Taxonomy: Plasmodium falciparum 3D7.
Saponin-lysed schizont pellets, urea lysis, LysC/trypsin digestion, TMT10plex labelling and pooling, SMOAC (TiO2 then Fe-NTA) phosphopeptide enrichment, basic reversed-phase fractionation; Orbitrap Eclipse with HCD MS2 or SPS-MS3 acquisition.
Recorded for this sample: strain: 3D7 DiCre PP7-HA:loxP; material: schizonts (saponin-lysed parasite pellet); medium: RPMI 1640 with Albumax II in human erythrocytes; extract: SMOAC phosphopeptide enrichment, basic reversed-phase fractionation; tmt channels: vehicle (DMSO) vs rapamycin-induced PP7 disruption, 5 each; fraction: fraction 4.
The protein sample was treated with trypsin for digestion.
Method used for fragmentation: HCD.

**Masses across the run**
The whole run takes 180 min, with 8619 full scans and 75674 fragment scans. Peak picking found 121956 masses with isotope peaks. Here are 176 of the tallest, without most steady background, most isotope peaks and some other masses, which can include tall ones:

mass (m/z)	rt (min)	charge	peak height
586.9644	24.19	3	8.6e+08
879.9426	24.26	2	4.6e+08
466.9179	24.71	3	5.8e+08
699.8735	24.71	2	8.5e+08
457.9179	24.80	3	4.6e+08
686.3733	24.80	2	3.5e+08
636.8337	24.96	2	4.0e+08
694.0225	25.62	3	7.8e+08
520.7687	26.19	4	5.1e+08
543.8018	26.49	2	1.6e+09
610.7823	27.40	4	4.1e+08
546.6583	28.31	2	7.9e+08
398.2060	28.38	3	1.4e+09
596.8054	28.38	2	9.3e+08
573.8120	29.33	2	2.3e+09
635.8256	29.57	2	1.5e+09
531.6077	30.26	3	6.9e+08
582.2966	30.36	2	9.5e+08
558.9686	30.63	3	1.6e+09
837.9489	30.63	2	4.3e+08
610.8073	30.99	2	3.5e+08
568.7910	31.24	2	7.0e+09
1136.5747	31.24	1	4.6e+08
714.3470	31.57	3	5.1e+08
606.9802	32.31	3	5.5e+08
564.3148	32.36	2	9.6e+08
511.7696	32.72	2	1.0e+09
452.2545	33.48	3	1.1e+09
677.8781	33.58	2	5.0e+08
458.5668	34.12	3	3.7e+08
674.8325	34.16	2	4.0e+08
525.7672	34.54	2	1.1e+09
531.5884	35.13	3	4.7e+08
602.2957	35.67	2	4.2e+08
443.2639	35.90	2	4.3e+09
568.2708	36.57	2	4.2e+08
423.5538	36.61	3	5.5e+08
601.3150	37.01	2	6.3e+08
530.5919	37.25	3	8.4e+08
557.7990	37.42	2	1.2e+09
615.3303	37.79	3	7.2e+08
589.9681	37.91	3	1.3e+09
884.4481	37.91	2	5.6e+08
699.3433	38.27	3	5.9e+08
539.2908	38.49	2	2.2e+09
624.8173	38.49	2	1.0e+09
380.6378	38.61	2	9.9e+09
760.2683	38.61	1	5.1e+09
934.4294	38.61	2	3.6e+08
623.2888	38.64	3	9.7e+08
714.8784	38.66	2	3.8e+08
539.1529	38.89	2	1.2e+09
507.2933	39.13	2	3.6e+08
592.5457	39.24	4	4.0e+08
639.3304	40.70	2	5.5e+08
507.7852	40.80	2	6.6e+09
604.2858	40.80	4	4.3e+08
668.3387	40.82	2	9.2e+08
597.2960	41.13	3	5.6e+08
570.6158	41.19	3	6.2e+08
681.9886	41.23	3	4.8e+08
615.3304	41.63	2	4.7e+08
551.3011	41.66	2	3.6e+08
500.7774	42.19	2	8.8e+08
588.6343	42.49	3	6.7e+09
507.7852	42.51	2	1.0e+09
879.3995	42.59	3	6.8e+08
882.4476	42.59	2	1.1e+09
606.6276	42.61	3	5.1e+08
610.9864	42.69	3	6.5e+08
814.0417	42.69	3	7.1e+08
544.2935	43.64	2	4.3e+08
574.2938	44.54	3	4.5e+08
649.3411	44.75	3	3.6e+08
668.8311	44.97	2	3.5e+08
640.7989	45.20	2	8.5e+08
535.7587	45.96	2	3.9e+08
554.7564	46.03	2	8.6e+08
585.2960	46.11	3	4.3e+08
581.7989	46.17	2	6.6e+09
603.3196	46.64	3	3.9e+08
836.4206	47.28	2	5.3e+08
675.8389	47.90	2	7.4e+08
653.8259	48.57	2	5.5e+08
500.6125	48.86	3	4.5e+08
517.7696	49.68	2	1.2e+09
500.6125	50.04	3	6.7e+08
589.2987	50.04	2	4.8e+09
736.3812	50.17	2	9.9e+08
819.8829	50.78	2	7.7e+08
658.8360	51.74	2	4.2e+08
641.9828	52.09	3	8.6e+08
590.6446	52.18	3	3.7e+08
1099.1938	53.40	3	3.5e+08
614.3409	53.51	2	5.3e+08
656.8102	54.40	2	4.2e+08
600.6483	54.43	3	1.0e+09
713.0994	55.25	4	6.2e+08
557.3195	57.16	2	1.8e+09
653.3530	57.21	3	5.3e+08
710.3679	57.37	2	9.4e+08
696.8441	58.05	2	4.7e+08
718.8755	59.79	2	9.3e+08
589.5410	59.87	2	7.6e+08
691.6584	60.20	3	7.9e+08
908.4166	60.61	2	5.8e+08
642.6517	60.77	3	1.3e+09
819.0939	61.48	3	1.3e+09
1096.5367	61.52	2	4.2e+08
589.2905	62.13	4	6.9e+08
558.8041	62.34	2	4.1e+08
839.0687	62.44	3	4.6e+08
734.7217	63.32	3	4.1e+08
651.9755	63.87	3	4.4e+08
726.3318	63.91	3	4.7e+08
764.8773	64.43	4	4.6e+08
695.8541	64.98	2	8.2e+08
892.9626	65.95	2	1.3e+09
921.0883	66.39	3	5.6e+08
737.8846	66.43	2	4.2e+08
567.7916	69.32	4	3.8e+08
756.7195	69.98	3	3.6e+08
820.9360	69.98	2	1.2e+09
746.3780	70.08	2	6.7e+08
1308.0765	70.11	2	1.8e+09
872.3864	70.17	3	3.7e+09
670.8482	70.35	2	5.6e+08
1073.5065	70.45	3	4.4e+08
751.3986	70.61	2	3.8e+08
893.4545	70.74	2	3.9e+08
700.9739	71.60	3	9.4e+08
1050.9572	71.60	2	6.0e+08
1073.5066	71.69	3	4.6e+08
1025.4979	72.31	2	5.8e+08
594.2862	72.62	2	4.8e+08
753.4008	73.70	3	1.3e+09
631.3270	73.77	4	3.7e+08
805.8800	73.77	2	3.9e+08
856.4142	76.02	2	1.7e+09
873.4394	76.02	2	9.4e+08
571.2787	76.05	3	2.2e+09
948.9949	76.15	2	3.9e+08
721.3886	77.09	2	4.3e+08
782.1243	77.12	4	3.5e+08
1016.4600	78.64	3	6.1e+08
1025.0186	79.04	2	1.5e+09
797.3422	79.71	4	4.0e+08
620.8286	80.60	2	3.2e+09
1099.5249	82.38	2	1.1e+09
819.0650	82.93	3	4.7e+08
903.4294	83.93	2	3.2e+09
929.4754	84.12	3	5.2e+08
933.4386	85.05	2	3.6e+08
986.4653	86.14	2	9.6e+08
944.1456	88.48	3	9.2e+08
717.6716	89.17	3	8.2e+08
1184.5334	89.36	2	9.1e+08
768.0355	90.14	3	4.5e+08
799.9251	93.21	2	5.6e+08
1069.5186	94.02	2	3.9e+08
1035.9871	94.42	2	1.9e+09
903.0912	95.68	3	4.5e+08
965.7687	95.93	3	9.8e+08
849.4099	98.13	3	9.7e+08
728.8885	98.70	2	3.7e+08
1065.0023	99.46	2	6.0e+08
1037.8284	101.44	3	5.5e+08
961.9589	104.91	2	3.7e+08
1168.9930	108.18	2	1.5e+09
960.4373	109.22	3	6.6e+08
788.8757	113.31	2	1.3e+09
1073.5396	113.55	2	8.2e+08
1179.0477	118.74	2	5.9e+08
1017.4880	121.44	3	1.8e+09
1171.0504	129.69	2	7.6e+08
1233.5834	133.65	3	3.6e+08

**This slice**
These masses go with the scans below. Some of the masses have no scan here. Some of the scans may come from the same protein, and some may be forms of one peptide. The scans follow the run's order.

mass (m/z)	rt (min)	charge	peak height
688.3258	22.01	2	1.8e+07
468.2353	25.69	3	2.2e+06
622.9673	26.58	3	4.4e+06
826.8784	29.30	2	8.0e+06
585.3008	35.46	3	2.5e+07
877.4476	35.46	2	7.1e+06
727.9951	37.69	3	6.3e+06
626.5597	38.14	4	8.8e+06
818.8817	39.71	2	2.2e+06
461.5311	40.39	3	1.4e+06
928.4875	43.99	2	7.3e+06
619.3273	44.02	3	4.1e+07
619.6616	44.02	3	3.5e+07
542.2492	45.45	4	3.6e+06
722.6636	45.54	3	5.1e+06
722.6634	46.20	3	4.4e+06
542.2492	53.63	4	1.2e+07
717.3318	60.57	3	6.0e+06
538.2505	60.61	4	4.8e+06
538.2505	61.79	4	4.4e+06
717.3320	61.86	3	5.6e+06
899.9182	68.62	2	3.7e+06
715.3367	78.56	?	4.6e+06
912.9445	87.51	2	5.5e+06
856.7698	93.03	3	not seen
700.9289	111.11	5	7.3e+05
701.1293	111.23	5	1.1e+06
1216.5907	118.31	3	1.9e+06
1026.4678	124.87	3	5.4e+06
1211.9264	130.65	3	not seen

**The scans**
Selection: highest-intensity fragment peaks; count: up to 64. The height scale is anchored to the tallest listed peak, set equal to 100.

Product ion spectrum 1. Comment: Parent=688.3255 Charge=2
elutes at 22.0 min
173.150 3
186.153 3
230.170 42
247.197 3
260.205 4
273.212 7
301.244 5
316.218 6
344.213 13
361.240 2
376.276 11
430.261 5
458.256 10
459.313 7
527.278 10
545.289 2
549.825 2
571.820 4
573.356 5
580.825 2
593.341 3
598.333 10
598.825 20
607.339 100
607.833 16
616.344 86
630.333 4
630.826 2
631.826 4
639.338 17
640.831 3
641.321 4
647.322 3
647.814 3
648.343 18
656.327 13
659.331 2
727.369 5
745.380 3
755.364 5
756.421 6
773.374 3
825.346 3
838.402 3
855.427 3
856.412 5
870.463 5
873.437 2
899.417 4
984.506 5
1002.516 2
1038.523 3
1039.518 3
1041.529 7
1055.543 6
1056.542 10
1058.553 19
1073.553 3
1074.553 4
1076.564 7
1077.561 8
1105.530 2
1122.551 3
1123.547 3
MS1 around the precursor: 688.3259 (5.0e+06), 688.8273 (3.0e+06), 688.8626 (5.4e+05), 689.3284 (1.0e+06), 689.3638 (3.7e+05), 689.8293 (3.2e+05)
Putative peptide: [+229.1629]-NNS[+79.9663]NNM[+15.9949]K[+229.1629], probability 90%
Peak annotations: 230.170 is tag ion, 316.218 is a1, 344.213 is b1, 376.276 is y1, 430.261 is a2, 458.256 is b2, 459.313 is y2-CH4SO, 527.278 is b3-H3PO4, 573.356 is y3-CH4SO, 639.338 is p-H3PO4 2+, 641.321 is b4-H3PO4, 656.327 is p-CH4SO 2+, 755.364 is b5-H3PO4

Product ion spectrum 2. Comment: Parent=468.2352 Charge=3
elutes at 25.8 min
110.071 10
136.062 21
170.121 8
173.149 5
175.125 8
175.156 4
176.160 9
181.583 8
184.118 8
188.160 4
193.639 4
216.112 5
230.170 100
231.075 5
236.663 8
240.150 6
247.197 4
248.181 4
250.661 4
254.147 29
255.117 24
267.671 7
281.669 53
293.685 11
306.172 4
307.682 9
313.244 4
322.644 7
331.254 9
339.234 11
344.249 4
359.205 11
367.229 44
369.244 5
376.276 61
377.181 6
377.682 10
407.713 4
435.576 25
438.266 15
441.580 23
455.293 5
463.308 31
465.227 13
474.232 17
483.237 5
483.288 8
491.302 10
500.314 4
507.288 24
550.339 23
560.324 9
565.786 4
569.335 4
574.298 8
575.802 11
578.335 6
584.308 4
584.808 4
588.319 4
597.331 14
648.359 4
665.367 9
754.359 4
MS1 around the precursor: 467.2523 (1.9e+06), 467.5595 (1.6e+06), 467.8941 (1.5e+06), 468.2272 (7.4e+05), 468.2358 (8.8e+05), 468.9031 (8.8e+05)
Putative peptide: [+229.1629]-RNNMS[+79.9663]DK[+229.1629], probability 99%
Peak annotations: 193.639 is b1 2+, 230.170 is tag ion, 250.661 is b2 2+, 307.682 is b3 2+, 376.276 is y1, 407.713 is b5-H3PO4 2+, 435.576 is p-H3PO4 3+, 465.227 is b6-H3PO4 2+, 483.288 is b2-NH3, 491.302 is y2, 500.314 is b2, 560.324 is y3-H3PO4, 597.331 is b3-NH3

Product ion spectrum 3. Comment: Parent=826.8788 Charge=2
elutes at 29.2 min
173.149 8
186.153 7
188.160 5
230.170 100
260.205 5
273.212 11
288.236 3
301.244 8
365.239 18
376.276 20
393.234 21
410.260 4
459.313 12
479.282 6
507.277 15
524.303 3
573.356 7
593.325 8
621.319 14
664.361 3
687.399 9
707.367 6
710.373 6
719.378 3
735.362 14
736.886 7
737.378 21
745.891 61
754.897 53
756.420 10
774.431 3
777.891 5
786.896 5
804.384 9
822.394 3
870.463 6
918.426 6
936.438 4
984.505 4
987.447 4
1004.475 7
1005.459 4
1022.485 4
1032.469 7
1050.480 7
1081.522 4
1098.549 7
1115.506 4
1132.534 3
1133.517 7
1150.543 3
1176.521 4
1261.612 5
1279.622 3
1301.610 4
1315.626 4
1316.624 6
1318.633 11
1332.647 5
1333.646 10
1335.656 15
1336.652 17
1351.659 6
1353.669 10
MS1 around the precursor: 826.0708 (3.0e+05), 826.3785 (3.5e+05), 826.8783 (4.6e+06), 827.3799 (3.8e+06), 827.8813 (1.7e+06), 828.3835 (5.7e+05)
Against scan 1, this peptide measures about 277.11 Da heavier. Shared peaks include that scan's y1. Moved by the same mass: scan 1's b1 to 621.319 (b3 here), b2 to 735.362 (b4 here).
Putative peptide: [+229.1629]-YNNNS[+79.9663]NNM[+15.9949]K[+229.1629], probability 99%
Peak annotations: 230.170 is tag ion, 365.239 is a1, 376.276 is y1, 393.234 is b1, 459.313 is y2-CH4SO, 479.282 is a2, 507.277 is b2, 573.356 is y3-CH4SO, 593.325 is a3, 621.319 is b3, 687.399 is y4-CH4SO, 707.367 is a4, 735.362 is b4, 777.891 is p-H3PO4 2+, 804.384 is b5-H3PO4, 918.426 is b6-H3PO4, 1032.469 is b7-H3PO4

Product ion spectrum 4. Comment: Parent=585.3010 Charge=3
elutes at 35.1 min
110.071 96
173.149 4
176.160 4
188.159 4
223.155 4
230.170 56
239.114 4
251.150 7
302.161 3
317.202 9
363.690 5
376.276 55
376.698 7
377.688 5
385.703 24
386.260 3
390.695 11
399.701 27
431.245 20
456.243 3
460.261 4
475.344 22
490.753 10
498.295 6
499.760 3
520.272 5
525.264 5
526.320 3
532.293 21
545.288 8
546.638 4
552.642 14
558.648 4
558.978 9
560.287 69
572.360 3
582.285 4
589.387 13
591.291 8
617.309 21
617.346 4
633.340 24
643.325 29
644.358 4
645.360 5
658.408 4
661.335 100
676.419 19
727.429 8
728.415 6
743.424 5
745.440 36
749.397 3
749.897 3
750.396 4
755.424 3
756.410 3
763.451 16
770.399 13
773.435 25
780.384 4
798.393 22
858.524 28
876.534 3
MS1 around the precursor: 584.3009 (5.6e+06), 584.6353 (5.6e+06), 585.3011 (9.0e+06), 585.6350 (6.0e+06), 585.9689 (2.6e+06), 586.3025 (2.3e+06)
Putative peptide: [+229.1629]-SNETHIS[+79.9663]SNVK[+229.1629], probability 95% / [+229.1629]-SNETHISS[+79.9663]NVK[+229.1629], probability 5%
Peak annotations, taking the likeliest candidate: 110.071 is Imm-H, 223.155 is int. HI-CO, 230.170 is tag ion, 239.114 is int. TH, 251.150 is int. HI, 317.202 is b1, 376.276 is y1, 390.695 is b5-H2O 2+, 399.701 is b5 2+, 431.245 is b2, 456.243 is b6 2+, 475.344 is y2, 490.753 is b7-H3PO4 2+, 498.295 is y7-H3PO4 2+, 532.293 is a3, 552.642 is p-H3PO4 3+, 560.287 is b3, 572.360 is y3-NH3, 589.387 is y3, 591.291 is b9-H3PO4 2+, 633.340 is a4, 643.325 is b4-H2O, 658.408 is y4-H2O, 661.335 is b4, 676.419 is y4, 745.440 is y5-H3PO4, 770.399 is a5, 780.384 is b5-H2O, 798.393 is b5, 858.524 is y6-H3PO4

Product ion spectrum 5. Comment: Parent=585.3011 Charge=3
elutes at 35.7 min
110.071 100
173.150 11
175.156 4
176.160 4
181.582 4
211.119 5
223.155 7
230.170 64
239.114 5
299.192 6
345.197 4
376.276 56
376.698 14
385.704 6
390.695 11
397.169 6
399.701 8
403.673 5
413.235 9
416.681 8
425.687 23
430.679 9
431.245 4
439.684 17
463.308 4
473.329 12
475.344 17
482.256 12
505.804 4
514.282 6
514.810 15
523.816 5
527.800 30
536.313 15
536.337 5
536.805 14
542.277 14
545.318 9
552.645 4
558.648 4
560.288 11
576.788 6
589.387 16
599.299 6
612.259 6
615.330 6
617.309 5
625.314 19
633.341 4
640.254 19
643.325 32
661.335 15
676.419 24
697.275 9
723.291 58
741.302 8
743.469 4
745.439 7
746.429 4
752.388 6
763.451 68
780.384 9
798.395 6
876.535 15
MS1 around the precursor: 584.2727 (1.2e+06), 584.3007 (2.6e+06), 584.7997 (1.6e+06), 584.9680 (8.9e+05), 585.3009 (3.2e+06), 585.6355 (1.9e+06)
Same precursor as scan 4. A modification may sit on another residue here, which would move the fragments between the two sites. Shared peaks include that scan's y1, y2, y3 and y4.
Putative peptide: [+229.1629]-S[+79.9663]NETHISSNVK[+229.1629], probability 99%
Peak annotations: 110.071 is Imm-H, 211.119 is int. TH-CO, 230.170 is tag ion, 239.114 is int. TH, 376.276 is y1, 390.695 is b5-H3PO4 2+, 397.169 is b1, 413.235 is b2-H3PO4, 430.679 is b5-H2O 2+, 439.684 is b5 2+, 475.344 is y2, 542.277 is b3-H3PO4, 552.645 is p-H3PO4 3+, 589.387 is y3, 612.259 is a3, 640.254 is b3, 643.325 is b4-H3PO4, 676.419 is y4, 723.291 is b4-H2O, 741.302 is b4, 745.439 is y5-H2O, 746.429 is y5-NH3, 763.451 is y5, 780.384 is b5-H3PO4, 876.535 is y6

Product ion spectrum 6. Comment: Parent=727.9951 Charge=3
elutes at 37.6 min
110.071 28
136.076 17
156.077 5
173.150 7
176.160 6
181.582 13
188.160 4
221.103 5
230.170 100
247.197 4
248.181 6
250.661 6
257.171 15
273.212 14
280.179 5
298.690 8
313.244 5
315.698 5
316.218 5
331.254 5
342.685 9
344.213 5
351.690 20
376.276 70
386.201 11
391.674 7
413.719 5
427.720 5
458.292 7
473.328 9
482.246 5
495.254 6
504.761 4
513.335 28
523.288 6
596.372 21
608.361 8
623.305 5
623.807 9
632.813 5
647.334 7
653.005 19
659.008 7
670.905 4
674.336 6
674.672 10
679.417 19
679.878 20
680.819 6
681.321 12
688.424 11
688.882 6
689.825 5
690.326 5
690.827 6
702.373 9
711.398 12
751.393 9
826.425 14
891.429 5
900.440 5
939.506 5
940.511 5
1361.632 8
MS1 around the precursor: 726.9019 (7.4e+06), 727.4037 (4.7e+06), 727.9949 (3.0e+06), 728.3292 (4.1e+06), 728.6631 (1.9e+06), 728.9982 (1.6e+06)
Putative peptide: [+229.1629]-NRSDS[+79.9663]M[+15.9949]YLDDM[+15.9949]HK[+229.1629], probability 70% / [+229.1629]-NRS[+79.9663]DSM[+15.9949]YLDDM[+15.9949]HK[+229.1629], probability 15% / [+229.1629]-NRSDSM[+15.9949]Y[+79.9663]LDDM[+15.9949]HK[+229.1629], probability 10%
Peak annotations, taking the likeliest candidate: 110.071 is Imm-H, 136.076 is Imm-Y, 230.170 is tag ion, 250.661 is b2 2+, 257.171 is y2 2+, 316.218 is a1, 342.685 is b4-H2O 2+, 344.213 is b1, 351.690 is b4 2+, 376.276 is y1, 386.201 is b5-H3PO4 2+, 513.335 is y2, 596.372 is y3-CH4SO, 702.373 is b4, 711.398 is y4-CH4SO, 826.425 is y5-CH4SO, 939.506 is y6-CH4SO, 940.511 is y6-CH4SO iso1

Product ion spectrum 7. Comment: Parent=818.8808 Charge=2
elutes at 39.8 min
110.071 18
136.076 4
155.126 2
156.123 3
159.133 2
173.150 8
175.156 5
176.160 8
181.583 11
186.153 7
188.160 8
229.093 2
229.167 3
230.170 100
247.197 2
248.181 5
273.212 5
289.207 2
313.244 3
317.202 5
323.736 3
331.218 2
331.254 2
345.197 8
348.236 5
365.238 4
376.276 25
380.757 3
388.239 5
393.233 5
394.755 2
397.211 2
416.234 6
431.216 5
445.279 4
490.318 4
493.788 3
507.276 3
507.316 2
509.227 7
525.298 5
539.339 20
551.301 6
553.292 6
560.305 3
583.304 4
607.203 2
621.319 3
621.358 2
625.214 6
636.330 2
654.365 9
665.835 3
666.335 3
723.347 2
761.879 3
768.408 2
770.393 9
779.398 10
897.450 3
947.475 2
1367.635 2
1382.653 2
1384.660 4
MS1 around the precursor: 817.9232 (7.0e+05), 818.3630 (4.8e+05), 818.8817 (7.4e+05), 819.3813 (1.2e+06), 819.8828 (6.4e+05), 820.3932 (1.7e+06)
Relative to scan 3, the neutral mass is about 16.00 Da lighter. Recurring here: scan 3's b1, b2, b3 and y1.
Putative peptide: [+229.1629]-YNNNS[+79.9663]NNMK[+229.1629], probability 90%
Peak annotations: 136.076 is Imm-Y, 230.170 is tag ion, 365.238 is a1, 376.276 is y1, 393.233 is b1, 507.276 is b2, 507.316 is y2, 621.319 is b3, 621.358 is y3

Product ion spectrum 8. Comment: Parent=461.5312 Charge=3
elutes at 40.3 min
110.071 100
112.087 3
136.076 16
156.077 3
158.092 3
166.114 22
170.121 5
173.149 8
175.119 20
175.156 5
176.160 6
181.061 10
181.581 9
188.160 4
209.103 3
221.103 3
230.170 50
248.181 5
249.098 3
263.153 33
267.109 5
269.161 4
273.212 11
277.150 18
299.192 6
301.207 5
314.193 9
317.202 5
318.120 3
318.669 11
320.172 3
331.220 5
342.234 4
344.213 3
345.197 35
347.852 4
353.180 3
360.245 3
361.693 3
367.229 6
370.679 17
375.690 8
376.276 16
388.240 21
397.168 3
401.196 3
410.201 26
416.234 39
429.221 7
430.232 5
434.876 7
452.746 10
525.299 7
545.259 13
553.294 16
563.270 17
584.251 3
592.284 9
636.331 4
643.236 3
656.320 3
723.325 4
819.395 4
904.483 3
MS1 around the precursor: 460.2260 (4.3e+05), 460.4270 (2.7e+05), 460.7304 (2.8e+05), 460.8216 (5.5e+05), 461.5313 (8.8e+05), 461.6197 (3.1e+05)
Putative peptide: [+229.1629]-S[+79.9663]MDMYDRR, probability 99%
Peak annotations: 112.087 is Imm-R-NH3, 136.076 is Imm-Y, 158.092 is y1-NH3, 166.114 is y2 2+, 175.119 is y1, 230.170 is tag ion, 314.193 is y2-NH3, 331.220 is y2, 370.679 is y5 2+, 397.168 is b1, 429.221 is y3-NH3, 430.232 is b2-H3PO4, 545.259 is b3-H3PO4, 592.284 is y4-NH3, 643.236 is b3, 723.325 is y5-NH3

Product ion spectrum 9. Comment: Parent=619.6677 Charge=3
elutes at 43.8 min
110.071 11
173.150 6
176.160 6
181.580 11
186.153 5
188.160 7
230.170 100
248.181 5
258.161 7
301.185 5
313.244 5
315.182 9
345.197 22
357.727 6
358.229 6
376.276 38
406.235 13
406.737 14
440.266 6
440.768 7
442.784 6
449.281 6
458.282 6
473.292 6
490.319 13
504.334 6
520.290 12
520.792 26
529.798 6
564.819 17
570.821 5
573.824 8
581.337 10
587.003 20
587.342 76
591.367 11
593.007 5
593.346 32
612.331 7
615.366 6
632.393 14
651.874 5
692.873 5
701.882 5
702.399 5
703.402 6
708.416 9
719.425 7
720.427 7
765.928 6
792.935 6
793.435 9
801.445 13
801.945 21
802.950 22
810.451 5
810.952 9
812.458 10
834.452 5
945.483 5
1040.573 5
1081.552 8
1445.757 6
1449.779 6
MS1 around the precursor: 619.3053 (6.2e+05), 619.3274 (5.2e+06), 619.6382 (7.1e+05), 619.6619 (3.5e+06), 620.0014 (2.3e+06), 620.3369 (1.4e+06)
Putative peptide: [+229.1629]-ERNIS[+79.9663]IDQTNK[+229.1629] picked at isotope +1, probability 90%
Peak annotations: 230.170 is tag ion, 258.161 is b2 2+, 315.182 is b3 2+, 376.276 is y1, 406.235 is b5-H3PO4 2+, 406.737 is b5-H3PO4 2+ iso1, 473.292 is y2-NH3, 490.319 is y2, 520.290 is b7-H3PO4 2+, 520.792 is b7-H3PO4 2+ iso1, 591.367 is y3, 612.331 is b3-NH3, 702.399 is y4-NH3, 703.402 is y4-NH3 iso1, 719.425 is y4, 720.427 is y4 iso1, 834.452 is y5

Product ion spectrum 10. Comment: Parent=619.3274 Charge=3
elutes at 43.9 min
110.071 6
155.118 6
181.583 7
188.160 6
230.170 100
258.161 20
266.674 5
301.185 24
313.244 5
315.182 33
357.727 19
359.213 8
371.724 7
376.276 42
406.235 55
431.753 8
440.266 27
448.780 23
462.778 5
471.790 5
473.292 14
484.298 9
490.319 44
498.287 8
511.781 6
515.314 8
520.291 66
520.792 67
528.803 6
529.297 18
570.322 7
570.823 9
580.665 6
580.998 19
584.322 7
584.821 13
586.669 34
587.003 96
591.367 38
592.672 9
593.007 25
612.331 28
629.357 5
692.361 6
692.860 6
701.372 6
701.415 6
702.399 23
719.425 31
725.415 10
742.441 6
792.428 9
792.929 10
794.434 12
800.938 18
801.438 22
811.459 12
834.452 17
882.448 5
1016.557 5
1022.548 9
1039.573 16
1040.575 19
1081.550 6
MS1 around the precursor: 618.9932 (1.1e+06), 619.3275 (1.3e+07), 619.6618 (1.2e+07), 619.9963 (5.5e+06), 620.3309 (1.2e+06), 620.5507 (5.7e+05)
Putative peptide: [+229.1629]-ERNIS[+79.9663]IDQTNK[+229.1629], probability 99%
Peak annotations: 230.170 is tag ion, 258.161 is b2 2+, 315.182 is b3 2+, 359.213 is b1, 371.724 is b4 2+, 376.276 is y1, 406.235 is b5-H3PO4 2+, 462.778 is b6-H3PO4 2+, 473.292 is y2-NH3, 490.319 is y2, 498.287 is b2-NH3, 515.314 is b2, 520.291 is b7-H3PO4 2+, 520.792 is b7-H3PO4 2+ iso1, 584.322 is b8-H3PO4 2+, 586.669 is p-H3PO4 3+, 591.367 is y3, 612.331 is b3-NH3, 629.357 is b3, 701.415 is y4-H2O, 702.399 is y4-NH3, 719.425 is y4, 725.415 is b4-NH3, 742.441 is b4, 811.459 is b5-H3PO4, 834.452 is y5, 1016.557 is y7-H3PO4, 1039.573 is b7-H3PO4, 1040.575 is b7-H3PO4 iso1

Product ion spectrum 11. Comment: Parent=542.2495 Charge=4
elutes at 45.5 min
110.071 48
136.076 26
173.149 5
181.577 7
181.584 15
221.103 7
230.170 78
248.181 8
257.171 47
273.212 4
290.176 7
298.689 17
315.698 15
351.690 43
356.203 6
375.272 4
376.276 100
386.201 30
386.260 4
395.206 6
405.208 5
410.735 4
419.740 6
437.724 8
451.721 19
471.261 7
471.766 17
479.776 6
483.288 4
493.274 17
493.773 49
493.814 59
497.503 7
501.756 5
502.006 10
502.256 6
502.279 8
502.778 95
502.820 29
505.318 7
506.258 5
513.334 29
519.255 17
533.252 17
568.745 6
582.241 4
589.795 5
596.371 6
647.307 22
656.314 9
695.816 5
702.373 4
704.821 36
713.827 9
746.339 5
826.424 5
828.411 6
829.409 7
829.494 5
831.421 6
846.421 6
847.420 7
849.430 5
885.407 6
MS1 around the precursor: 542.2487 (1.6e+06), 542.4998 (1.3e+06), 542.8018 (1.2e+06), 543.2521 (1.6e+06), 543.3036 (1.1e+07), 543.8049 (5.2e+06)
Putative peptide: [+229.1629]-NRSDS[+79.9663]MYLDDM[+15.9949]HK[+229.1629], probability 99%
Peak annotations: 110.071 is Imm-H, 136.076 is Imm-Y, 230.170 is tag ion, 257.171 is y2 2+, 351.690 is b4 2+, 376.276 is y1, 386.201 is b5-H3PO4 2+, 451.721 is b6-H3PO4 2+, 483.288 is b2-NH3, 502.256 is y6 2+, 513.334 is y2, 533.252 is b7-H3PO4 2+, 582.241 is b7 2+, 589.795 is b8-H3PO4 2+, 596.371 is y3-CH4SO, 647.307 is b9-H3PO4 2+, 702.373 is b4, 704.821 is b10-H3PO4 2+, 826.424 is y5-CH4SO

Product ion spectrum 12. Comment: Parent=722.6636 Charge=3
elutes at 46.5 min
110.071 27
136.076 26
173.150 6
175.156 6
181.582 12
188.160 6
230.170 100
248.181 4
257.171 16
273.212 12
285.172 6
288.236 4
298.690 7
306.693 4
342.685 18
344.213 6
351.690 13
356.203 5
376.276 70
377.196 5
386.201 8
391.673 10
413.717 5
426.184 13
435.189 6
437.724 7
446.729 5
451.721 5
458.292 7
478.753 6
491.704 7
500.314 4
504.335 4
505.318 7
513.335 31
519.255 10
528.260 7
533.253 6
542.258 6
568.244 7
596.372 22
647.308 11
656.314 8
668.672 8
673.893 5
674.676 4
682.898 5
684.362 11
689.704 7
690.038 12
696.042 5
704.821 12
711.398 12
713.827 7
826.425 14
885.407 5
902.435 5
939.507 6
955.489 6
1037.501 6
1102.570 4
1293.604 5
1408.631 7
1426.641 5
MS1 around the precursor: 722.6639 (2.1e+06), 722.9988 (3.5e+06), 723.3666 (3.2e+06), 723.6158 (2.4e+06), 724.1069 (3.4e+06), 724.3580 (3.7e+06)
The same neutral mass as scan 11, at another charge. A modification may sit on another residue here, which would move the fragments between the two sites. Recurring here: that scan's y1, y2 and y2 2+.
Putative peptide: [+229.1629]-NRS[+79.9663]DSMYLDDM[+15.9949]HK[+229.1629], probability 99%
Peak annotations: 110.071 is Imm-H, 136.076 is Imm-Y, 230.170 is tag ion, 257.171 is y2 2+, 285.172 is b3-H3PO4 2+, 342.685 is b4-H3PO4 2+, 344.213 is b1, 376.276 is y1, 386.201 is b5-H3PO4 2+, 391.673 is b4 2+, 426.184 is b5-H2O 2+, 435.189 is b5 2+, 451.721 is b6-H3PO4 2+, 491.704 is b6-H2O 2+, 500.314 is b2, 513.335 is y2, 533.253 is b7-H3PO4 2+, 596.372 is y3-CH4SO, 647.308 is b9-H3PO4 2+, 684.362 is b4-H3PO4, 704.821 is b10-H3PO4 2+, 711.398 is y4-CH4SO, 826.425 is y5-CH4SO, 902.435 is b6-H3PO4, 939.507 is y6-CH4SO, 1102.570 is y7-CH4SO, 1293.604 is b9-H3PO4, 1408.631 is b10-H3PO4

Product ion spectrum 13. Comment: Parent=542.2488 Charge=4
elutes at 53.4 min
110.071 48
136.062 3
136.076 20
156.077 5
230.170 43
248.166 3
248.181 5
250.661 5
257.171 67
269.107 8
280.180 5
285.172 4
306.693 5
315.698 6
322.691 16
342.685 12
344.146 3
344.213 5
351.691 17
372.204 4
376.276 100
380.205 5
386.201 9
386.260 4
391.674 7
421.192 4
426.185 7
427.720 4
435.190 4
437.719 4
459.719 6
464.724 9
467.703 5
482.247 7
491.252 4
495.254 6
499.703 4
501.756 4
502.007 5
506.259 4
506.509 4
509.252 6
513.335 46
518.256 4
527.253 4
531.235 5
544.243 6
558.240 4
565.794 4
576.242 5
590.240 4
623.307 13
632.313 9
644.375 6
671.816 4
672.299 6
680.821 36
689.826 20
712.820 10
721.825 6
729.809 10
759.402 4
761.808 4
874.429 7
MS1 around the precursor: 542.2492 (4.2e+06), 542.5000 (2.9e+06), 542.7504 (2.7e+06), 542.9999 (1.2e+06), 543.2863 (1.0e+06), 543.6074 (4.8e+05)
The same precursor as scan 11, but 8 min later. A modification may sit on another residue here, which would move the fragments between the two sites. The peaks in common include scan 11's y1, y2 and y2 2+.
Putative peptide: [+229.1629]-NRS[+79.9663]DSM[+15.9949]YLDDMHK[+229.1629], probability 95%
Peak annotations: 110.071 is Imm-H, 136.076 is Imm-Y, 230.170 is tag ion, 250.661 is b2 2+, 257.171 is y2 2+, 269.107 is int. MH, 285.172 is b3-H3PO4 2+, 322.691 is y3 2+, 342.685 is b4-H3PO4 2+, 344.146 is int. LDD, 344.213 is b1, 376.276 is y1, 380.205 is y4 2+, 386.201 is b5-H3PO4 2+, 391.674 is b4 2+, 426.185 is b5-H2O 2+, 435.190 is b5 2+, 437.719 is y5 2+, 459.719 is b6-H3PO4 2+, 499.703 is b6-H2O 2+, 513.335 is y2, 590.240 is b7 2+, 644.375 is y3, 712.820 is b10-H3PO4 2+, 759.402 is y4, 761.808 is b10 2+, 874.429 is y5

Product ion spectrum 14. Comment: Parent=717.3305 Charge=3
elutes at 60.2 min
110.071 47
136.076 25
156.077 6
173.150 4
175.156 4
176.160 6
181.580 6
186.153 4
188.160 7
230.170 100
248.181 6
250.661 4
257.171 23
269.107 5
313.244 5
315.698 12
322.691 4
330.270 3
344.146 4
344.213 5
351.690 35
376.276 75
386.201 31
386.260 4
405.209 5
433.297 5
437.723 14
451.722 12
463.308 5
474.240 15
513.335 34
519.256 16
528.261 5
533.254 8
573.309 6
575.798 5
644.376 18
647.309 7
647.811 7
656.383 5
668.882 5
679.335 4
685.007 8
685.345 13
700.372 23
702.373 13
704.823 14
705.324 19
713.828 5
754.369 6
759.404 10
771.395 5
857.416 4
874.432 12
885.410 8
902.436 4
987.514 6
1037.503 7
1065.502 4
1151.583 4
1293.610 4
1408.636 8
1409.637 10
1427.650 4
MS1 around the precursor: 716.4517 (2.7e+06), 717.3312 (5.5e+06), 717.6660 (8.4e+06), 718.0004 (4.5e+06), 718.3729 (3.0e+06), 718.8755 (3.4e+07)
Compared with scan 13, this peptide measures about 16.00 Da lighter. Recurring here: that scan's y1, y2, y2 2+, y3, y3 2+, y4, y5 and y5 2+.
Putative peptide: [+229.1629]-NRSDS[+79.9663]MYLDDMHK[+229.1629], probability 99%
Peak annotations: 110.071 is Imm-H, 136.076 is Imm-Y, 230.170 is tag ion, 250.661 is b2 2+, 257.171 is y2 2+, 269.107 is int. MH, 322.691 is y3 2+, 344.146 is int. LDD, 344.213 is b1, 351.690 is b4 2+, 376.276 is y1, 386.201 is b5-H3PO4 2+, 437.723 is y5 2+, 451.722 is b6-H3PO4 2+, 513.335 is y2, 533.254 is b7-H3PO4 2+, 575.798 is y7 2+, 644.376 is y3, 647.309 is b9-H3PO4 2+, 647.811 is b9-H3PO4 2+ iso1, 685.345 is b4-NH3, 702.373 is b4, 704.823 is b10-H3PO4 2+, 705.324 is b10-H3PO4 2+ iso1, 759.404 is y4, 771.395 is b5-H3PO4, 874.432 is y5, 902.436 is b6-H3PO4, 987.514 is y6, 1065.502 is b7-H3PO4, 1293.610 is b9-H3PO4, 1408.636 is b10-H3PO4, 1409.637 is b10-H3PO4 iso1

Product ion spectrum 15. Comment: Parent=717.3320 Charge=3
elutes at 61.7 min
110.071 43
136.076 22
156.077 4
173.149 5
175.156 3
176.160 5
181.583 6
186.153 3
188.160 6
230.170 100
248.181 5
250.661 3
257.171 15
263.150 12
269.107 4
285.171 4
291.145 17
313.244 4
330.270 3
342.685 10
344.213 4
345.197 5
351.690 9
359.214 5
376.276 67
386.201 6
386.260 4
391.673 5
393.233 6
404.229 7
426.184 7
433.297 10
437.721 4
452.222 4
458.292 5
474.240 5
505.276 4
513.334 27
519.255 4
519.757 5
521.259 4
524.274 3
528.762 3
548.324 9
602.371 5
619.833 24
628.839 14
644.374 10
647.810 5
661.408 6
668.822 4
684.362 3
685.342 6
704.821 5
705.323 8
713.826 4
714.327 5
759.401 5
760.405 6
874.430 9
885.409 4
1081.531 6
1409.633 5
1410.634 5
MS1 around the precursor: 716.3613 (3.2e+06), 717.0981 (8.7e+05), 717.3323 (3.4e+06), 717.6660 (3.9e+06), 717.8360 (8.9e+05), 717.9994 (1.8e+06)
Same precursor as scan 14, but 2 min later. A modification may sit on another residue here, which would move the fragments between the two sites. The peaks in common include scan 14's b2 2+, y1, y2, y2 2+, y3, y4, y5 and y5 2+.
Putative peptide: [+229.1629]-NRS[+79.9663]DSMYLDDMHK[+229.1629], probability 85% / [+229.1629]-NRSDS[+79.9663]MYLDDMHK[+229.1629], probability 15%
Peak annotations, taking the likeliest candidate: 110.071 is Imm-H, 136.076 is Imm-Y, 230.170 is tag ion, 250.661 is b2 2+, 257.171 is y2 2+, 285.171 is b3-H3PO4 2+, 342.685 is b4-H3PO4 2+, 344.213 is b1, 376.276 is y1, 386.201 is b5-H3PO4 2+, 391.673 is b4 2+, 426.184 is b5-H2O 2+, 437.721 is y5 2+, 513.334 is y2, 644.374 is y3, 684.362 is b4-H3PO4, 704.821 is b10-H3PO4 2+, 705.323 is b10-H3PO4 2+ iso1, 759.401 is y4, 874.430 is y5

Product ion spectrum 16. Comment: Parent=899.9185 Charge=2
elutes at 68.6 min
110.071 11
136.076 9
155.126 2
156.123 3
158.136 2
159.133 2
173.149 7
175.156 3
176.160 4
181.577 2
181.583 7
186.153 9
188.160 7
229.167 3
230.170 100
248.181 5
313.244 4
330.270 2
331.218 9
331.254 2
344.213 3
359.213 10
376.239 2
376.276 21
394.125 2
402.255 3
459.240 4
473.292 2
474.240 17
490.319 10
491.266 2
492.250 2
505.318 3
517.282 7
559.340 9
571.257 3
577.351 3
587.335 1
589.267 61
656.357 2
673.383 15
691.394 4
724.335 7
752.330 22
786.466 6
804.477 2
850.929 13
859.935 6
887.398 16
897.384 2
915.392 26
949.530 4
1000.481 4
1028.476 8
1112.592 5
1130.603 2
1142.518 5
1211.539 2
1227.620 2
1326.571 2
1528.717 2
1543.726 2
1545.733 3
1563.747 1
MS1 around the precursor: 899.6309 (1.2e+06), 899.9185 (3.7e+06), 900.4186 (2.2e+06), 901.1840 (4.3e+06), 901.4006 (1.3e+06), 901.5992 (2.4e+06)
Putative peptide: [+229.1629]-EDDYYINS[+79.9663]NK[+229.1629], probability 99%
Peak annotations: 136.076 is Imm-Y, 230.170 is tag ion, 331.218 is a1, 359.213 is b1, 376.276 is y1, 394.125 is int. DDY, 473.292 is y2-NH3, 474.240 is b2, 490.319 is y2, 559.340 is y3-H3PO4, 571.257 is b3-H2O, 589.267 is b3, 673.383 is y4-H3PO4, 724.335 is a4, 752.330 is b4, 786.466 is y5-H3PO4, 850.929 is p-H3PO4 2+, 887.398 is a5, 897.384 is b5-H2O, 915.392 is b5, 949.530 is y6-H3PO4, 1000.481 is a6, 1028.476 is b6, 1112.592 is y7-H3PO4, 1142.518 is b7, 1211.539 is b8-H3PO4, 1227.620 is y8-H3PO4

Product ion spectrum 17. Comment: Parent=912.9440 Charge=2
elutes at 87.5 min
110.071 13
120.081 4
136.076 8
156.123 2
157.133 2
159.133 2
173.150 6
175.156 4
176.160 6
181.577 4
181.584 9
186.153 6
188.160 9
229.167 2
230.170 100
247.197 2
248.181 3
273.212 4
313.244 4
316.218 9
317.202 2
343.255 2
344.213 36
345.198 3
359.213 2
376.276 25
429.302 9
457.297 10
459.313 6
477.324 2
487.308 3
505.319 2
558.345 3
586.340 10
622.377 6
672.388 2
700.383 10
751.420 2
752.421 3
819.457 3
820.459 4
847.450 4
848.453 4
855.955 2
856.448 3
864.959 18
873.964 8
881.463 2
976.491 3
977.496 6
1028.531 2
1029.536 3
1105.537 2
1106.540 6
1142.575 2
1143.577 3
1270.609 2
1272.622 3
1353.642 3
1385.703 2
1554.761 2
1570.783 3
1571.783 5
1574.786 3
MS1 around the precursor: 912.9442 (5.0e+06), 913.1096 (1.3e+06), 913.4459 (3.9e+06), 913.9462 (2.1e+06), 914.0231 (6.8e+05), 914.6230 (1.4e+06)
Putative peptide: [+229.1629]-NIENFEEYT[+79.9663]K[+229.1629], probability 99%
Peak annotations: 120.081 is Imm-F, 136.076 is Imm-Y, 230.170 is tag ion, 316.218 is a1, 344.213 is b1, 376.276 is y1, 429.302 is a2, 457.297 is b2, 459.313 is y2-H3PO4, 558.345 is a3, 586.340 is b3, 622.377 is y3-H3PO4, 672.388 is a4, 700.383 is b4, 751.420 is y4-H3PO4, 819.457 is a5, 847.450 is b5, 976.491 is b6, 1105.537 is b7, 1270.609 is y8-H3PO4

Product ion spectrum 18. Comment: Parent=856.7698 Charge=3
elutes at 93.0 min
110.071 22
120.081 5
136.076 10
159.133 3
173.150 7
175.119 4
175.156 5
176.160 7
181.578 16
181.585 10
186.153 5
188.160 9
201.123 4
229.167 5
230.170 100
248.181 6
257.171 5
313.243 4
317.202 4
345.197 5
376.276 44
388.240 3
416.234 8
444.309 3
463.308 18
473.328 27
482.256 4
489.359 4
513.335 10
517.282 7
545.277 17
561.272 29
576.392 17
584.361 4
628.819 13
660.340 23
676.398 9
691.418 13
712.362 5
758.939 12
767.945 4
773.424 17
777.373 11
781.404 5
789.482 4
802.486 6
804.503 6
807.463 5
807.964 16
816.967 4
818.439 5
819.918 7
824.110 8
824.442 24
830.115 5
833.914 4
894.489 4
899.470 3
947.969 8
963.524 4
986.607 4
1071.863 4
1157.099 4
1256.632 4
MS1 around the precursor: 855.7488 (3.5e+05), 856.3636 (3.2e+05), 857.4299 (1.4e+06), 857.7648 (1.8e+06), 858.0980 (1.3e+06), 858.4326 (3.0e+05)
Putative peptide: [+229.1629]-GEEPRITEDNNS[+79.9663]LLDISK[+229.1629], probability 99%
Peak annotations: 230.170 is tag ion, 376.276 is y1, 388.240 is a2, 416.234 is b2, 463.308 is y2, 517.282 is a3, 545.277 is b3, 576.392 is y3, 628.819 is b9 2+, 691.418 is y4, 712.362 is int. PRITED, 777.373 is b12-H3PO4 2+, 781.404 is b5-NH3, 804.503 is y5, 824.110 is p-H3PO4 3+, 833.914 is b13-H3PO4 2+, 894.489 is b6-NH3, 947.969 is b15-H3PO4 2+, 963.524 is y15-H3PO4 2+, 986.607 is y7-H3PO4, 1256.632 is b9

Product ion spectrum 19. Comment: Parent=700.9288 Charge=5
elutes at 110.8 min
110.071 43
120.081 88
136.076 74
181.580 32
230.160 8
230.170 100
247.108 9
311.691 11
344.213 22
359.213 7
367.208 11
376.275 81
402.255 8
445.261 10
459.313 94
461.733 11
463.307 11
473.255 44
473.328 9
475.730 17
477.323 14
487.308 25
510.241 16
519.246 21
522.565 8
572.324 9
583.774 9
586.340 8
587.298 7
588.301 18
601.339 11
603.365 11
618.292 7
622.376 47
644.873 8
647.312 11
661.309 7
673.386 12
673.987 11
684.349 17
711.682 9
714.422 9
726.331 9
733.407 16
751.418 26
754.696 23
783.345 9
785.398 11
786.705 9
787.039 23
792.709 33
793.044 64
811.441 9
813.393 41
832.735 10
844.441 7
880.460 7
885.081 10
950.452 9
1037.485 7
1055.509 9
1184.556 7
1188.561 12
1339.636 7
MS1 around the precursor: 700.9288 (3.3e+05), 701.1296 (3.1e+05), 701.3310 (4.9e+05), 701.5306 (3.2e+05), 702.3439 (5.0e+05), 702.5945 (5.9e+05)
Putative peptide: [+229.1629]-NEPNEHSFHEDAIRNIENFEEYT[+79.9663]K[+229.1629], probability 99%
Peak annotations: 110.071 is Imm-H, 120.081 is Imm-F, 136.076 is Imm-Y, 230.160 is y2-H3PO4 2+, 230.170 is tag ion, 311.691 is y3-H3PO4 2+, 344.213 is b1, 376.275 is y1, 445.261 is a2, 459.313 is y2-H3PO4, 473.255 is b2, 475.730 is b6 2+, 510.241 is b7-H2O 2+, 519.246 is b7 2+, 522.565 is b11 3+, 583.774 is b8-H2O 2+, 622.376 is y3-H3PO4, 661.309 is b9 2+, 673.987 is b15 3+, 684.349 is b4, 711.682 is b16 3+, 751.418 is y4-H3PO4, 754.696 is b17 3+, 783.345 is b11 2+, 785.398 is a5, 792.709 is b18 3+, 793.044 is b18 3+ iso1, 813.393 is b5, 880.460 is y5-H3PO4, 950.452 is b6, 1037.485 is b7, 1184.556 is b8, 1188.561 is b18 2+

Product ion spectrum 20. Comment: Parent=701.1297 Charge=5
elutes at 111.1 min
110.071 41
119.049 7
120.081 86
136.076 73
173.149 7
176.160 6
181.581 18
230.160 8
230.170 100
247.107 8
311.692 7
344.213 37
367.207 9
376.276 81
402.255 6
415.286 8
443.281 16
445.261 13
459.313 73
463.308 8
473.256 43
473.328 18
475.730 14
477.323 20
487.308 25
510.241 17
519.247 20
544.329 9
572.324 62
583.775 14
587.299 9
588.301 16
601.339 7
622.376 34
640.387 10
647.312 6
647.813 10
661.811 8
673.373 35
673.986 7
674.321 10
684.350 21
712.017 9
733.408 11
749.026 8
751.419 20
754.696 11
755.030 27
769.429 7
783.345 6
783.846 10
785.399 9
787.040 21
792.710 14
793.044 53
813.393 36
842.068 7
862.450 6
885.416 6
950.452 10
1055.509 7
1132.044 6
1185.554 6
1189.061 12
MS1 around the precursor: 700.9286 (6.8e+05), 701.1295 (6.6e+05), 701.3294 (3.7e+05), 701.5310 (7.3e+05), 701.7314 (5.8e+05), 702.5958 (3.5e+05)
Putative peptide: [+229.1629]-NEPNEHS[+79.9663]FHEDAIRNIENFEEYTK[+229.1629] picked at isotope +1, probability 85% / [+229.1629]-NEPNEHSFHEDAIRNIENFEEYT[+79.9663]K[+229.1629] picked at isotope +1, probability 5%
Peak annotations, taking the likeliest candidate: 110.071 is Imm-H, 120.081 is Imm-F, 136.076 is Imm-Y, 230.160 is y2-H2O 2+, 230.170 is tag ion, 311.692 is y3-H2O 2+, 344.213 is b1, 376.276 is y1, 445.261 is a2, 459.313 is y2-H2O, 473.256 is b2, 475.730 is b6 2+, 477.323 is y2, 510.241 is b7-H3PO4 2+, 583.775 is b8-H3PO4 2+, 622.376 is y3-H2O, 640.387 is y3, 684.350 is b4, 751.419 is y4-H2O, 769.429 is y4, 785.399 is a5, 813.393 is b5, 950.452 is b6

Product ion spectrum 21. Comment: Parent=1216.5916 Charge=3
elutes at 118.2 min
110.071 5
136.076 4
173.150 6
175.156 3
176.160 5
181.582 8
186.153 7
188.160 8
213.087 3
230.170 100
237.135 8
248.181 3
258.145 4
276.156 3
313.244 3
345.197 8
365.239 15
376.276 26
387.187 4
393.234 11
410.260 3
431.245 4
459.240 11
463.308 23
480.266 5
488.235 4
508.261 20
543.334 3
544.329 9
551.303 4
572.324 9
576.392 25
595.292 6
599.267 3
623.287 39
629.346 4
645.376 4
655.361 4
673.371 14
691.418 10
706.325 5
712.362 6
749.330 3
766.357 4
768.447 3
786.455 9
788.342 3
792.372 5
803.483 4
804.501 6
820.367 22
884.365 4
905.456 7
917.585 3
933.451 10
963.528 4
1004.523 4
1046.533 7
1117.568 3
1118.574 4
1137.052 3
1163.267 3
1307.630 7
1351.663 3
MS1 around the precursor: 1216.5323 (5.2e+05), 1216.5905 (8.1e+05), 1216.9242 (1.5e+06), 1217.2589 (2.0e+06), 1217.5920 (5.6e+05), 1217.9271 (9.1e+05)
Relative to scan 18, the neutral mass is about 1079.47 Da heavier. The peaks in common include scan 18's y1, y2, y3, y4 and y5.
Putative peptide: [+229.1629]-YDDM[+15.9949]NILAQGEEPRITEDNNS[+79.9663]LLDISK[+229.1629], probability 60% / [+229.1629]-YDDM[+15.9949]NILAQGEEPRIT[+79.9663]EDNNSLLDISK[+229.1629], probability 30%
Peak annotations, taking the likeliest candidate: 136.076 is Imm-Y, 230.170 is tag ion, 365.239 is a1, 376.276 is y1, 393.234 is b1, 463.308 is y2, 480.266 is a2, 508.261 is b2, 576.392 is y3, 595.292 is a3, 623.287 is b3, 691.418 is y4, 706.325 is b4-CH4SO, 712.362 is int. PRITED, 804.501 is y5, 820.367 is b5-CH4SO, 884.365 is b5, 917.585 is y6, 933.451 is b6-CH4SO, 963.528 is y15-H3PO4 2+, 1046.533 is b7-CH4SO, 1117.568 is b8-CH4SO, 1118.574 is b8-CH4SO iso1

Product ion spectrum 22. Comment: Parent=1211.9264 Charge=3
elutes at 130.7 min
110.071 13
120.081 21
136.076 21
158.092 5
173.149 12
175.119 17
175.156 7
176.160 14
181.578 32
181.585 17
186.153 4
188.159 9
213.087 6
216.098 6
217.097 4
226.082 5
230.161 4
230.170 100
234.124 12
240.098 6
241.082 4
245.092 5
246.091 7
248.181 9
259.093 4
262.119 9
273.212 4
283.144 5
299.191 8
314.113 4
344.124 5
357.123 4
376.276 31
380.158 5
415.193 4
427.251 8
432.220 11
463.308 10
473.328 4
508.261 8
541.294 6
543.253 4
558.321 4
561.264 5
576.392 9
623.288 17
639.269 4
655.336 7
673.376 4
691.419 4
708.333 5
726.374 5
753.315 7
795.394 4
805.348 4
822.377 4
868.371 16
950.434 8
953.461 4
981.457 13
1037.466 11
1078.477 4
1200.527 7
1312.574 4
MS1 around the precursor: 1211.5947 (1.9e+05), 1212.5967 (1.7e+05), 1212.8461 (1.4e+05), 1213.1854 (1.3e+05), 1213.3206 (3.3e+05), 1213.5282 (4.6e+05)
Putative peptide: [+229.1629]-YDDMNILAQGEEPRIT[+79.9663]EDNNSLLDISK[+229.1629] picked at isotope +2, probability 50% / [+229.1629]-YDDMNILAQGEEPRITEDNNS[+79.9663]LLDISK[+229.1629] picked at isotope +2, probability 40%
Peak annotations, taking the likeliest candidate: 136.076 is Imm-Y, 230.170 is tag ion, 376.276 is y1, 463.308 is y2, 508.261 is b2, 576.392 is y3, 623.288 is b3, 691.419 is y4, 868.371 is b5, 953.461 is a6, 981.457 is b6, 1200.527 is b18 2+

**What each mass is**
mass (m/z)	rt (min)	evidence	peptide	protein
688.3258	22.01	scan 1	[+229.1629]-NNS[+79.9663]NNM[+15.9949]K[+229.1629]	phosphoinositide 5-phosphatase (Q8IC15)
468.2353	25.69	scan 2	[+229.1629]-RNNMS[+79.9663]DK[+229.1629]	phosphoinositide 5-phosphatase (Q8IC15)
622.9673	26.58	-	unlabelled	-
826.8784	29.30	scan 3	[+229.1629]-YNNNS[+79.9663]NNM[+15.9949]K[+229.1629]	phosphoinositide 5-phosphatase (Q8IC15)
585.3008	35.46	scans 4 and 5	[+229.1629]-S[+79.9663]NETHISSNVK[+229.1629]	phosphoinositide 5-phosphatase (Q8IC15)
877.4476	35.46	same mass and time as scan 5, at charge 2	[+229.1629]-S[+79.9663]NETHISSNVK[+229.1629]	phosphoinositide 5-phosphatase (Q8IC15)
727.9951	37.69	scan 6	[+229.1629]-NRSDS[+79.9663]M[+15.9949]YLDDM[+15.9949]HK[+229.1629] (site uncertain)	phosphoinositide 5-phosphatase (Q8IC15)
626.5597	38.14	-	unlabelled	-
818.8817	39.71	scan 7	[+229.1629]-YNNNS[+79.9663]NNMK[+229.1629]	phosphoinositide 5-phosphatase (Q8IC15)
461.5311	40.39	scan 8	[+229.1629]-S[+79.9663]MDMYDRR	phosphoinositide 5-phosphatase (Q8IC15)
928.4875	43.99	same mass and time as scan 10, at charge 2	[+229.1629]-ERNIS[+79.9663]IDQTNK[+229.1629]	phosphoinositide 5-phosphatase (Q8IC15)
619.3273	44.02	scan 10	[+229.1629]-ERNIS[+79.9663]IDQTNK[+229.1629]	phosphoinositide 5-phosphatase (Q8IC15)
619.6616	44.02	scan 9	[+229.1629]-ERNIS[+79.9663]IDQTNK[+229.1629] picked at isotope +1	phosphoinositide 5-phosphatase (Q8IC15)
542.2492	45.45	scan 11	[+229.1629]-NRSDS[+79.9663]MYLDDM[+15.9949]HK[+229.1629]	phosphoinositide 5-phosphatase (Q8IC15)
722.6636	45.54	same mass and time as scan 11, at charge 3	[+229.1629]-NRSDS[+79.9663]MYLDDM[+15.9949]HK[+229.1629]	phosphoinositide 5-phosphatase (Q8IC15)
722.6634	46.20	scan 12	[+229.1629]-NRS[+79.9663]DSMYLDDM[+15.9949]HK[+229.1629]	phosphoinositide 5-phosphatase (Q8IC15)
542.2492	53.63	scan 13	[+229.1629]-NRS[+79.9663]DSM[+15.9949]YLDDMHK[+229.1629]	phosphoinositide 5-phosphatase (Q8IC15)
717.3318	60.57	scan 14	[+229.1629]-NRSDS[+79.9663]MYLDDMHK[+229.1629]	phosphoinositide 5-phosphatase (Q8IC15)
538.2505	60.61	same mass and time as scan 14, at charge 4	[+229.1629]-NRSDS[+79.9663]MYLDDMHK[+229.1629]	phosphoinositide 5-phosphatase (Q8IC15)
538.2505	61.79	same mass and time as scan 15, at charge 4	[+229.1629]-NRS[+79.9663]DSMYLDDMHK[+229.1629] (site uncertain)	phosphoinositide 5-phosphatase (Q8IC15)
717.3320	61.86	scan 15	[+229.1629]-NRS[+79.9663]DSMYLDDMHK[+229.1629] (site uncertain)	phosphoinositide 5-phosphatase (Q8IC15)
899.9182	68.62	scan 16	[+229.1629]-EDDYYINS[+79.9663]NK[+229.1629]	phosphoinositide 5-phosphatase (Q8IC15)
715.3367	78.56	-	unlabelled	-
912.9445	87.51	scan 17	[+229.1629]-NIENFEEYT[+79.9663]K[+229.1629]	phosphoinositide 5-phosphatase (Q8IC15)
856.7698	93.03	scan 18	[+229.1629]-GEEPRITEDNNS[+79.9663]LLDISK[+229.1629]	phosphoinositide 5-phosphatase (Q8IC15)
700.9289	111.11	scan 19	[+229.1629]-NEPNEHSFHEDAIRNIENFEEYT[+79.9663]K[+229.1629]	phosphoinositide 5-phosphatase (Q8IC15)
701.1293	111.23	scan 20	[+229.1629]-NEPNEHS[+79.9663]FHEDAIRNIENFEEYTK[+229.1629] picked at isotope +1 (site uncertain)	phosphoinositide 5-phosphatase (Q8IC15)
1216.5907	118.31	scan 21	[+229.1629]-YDDM[+15.9949]NILAQGEEPRITEDNNS[+79.9663]LLDISK[+229.1629] (site uncertain)	phosphoinositide 5-phosphatase (Q8IC15)
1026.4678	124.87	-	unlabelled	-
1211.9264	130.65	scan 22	[+229.1629]-YDDMNILAQGEEPRIT[+79.9663]EDNNSLLDISK[+229.1629] picked at isotope +2 (site uncertain)	phosphoinositide 5-phosphatase (Q8IC15)

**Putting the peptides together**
- Scans 1, 2, 3, 4, 5, 6, 7, 8, 9, 10, 11, 12, 13, 14, 15, 16, 17, 18, 19, 20, 21 and 22: 12 peptides of phosphoinositide 5-phosphatase (PF3D7_0705500, Q8IC15). These scans cover residues 1832-1844, 1985-1993, 2072-2098, 2192-2202, 2231-2240, 2287-2294, 2642-2652, 2660-2666 and 2791-2814 of its 2814 residues.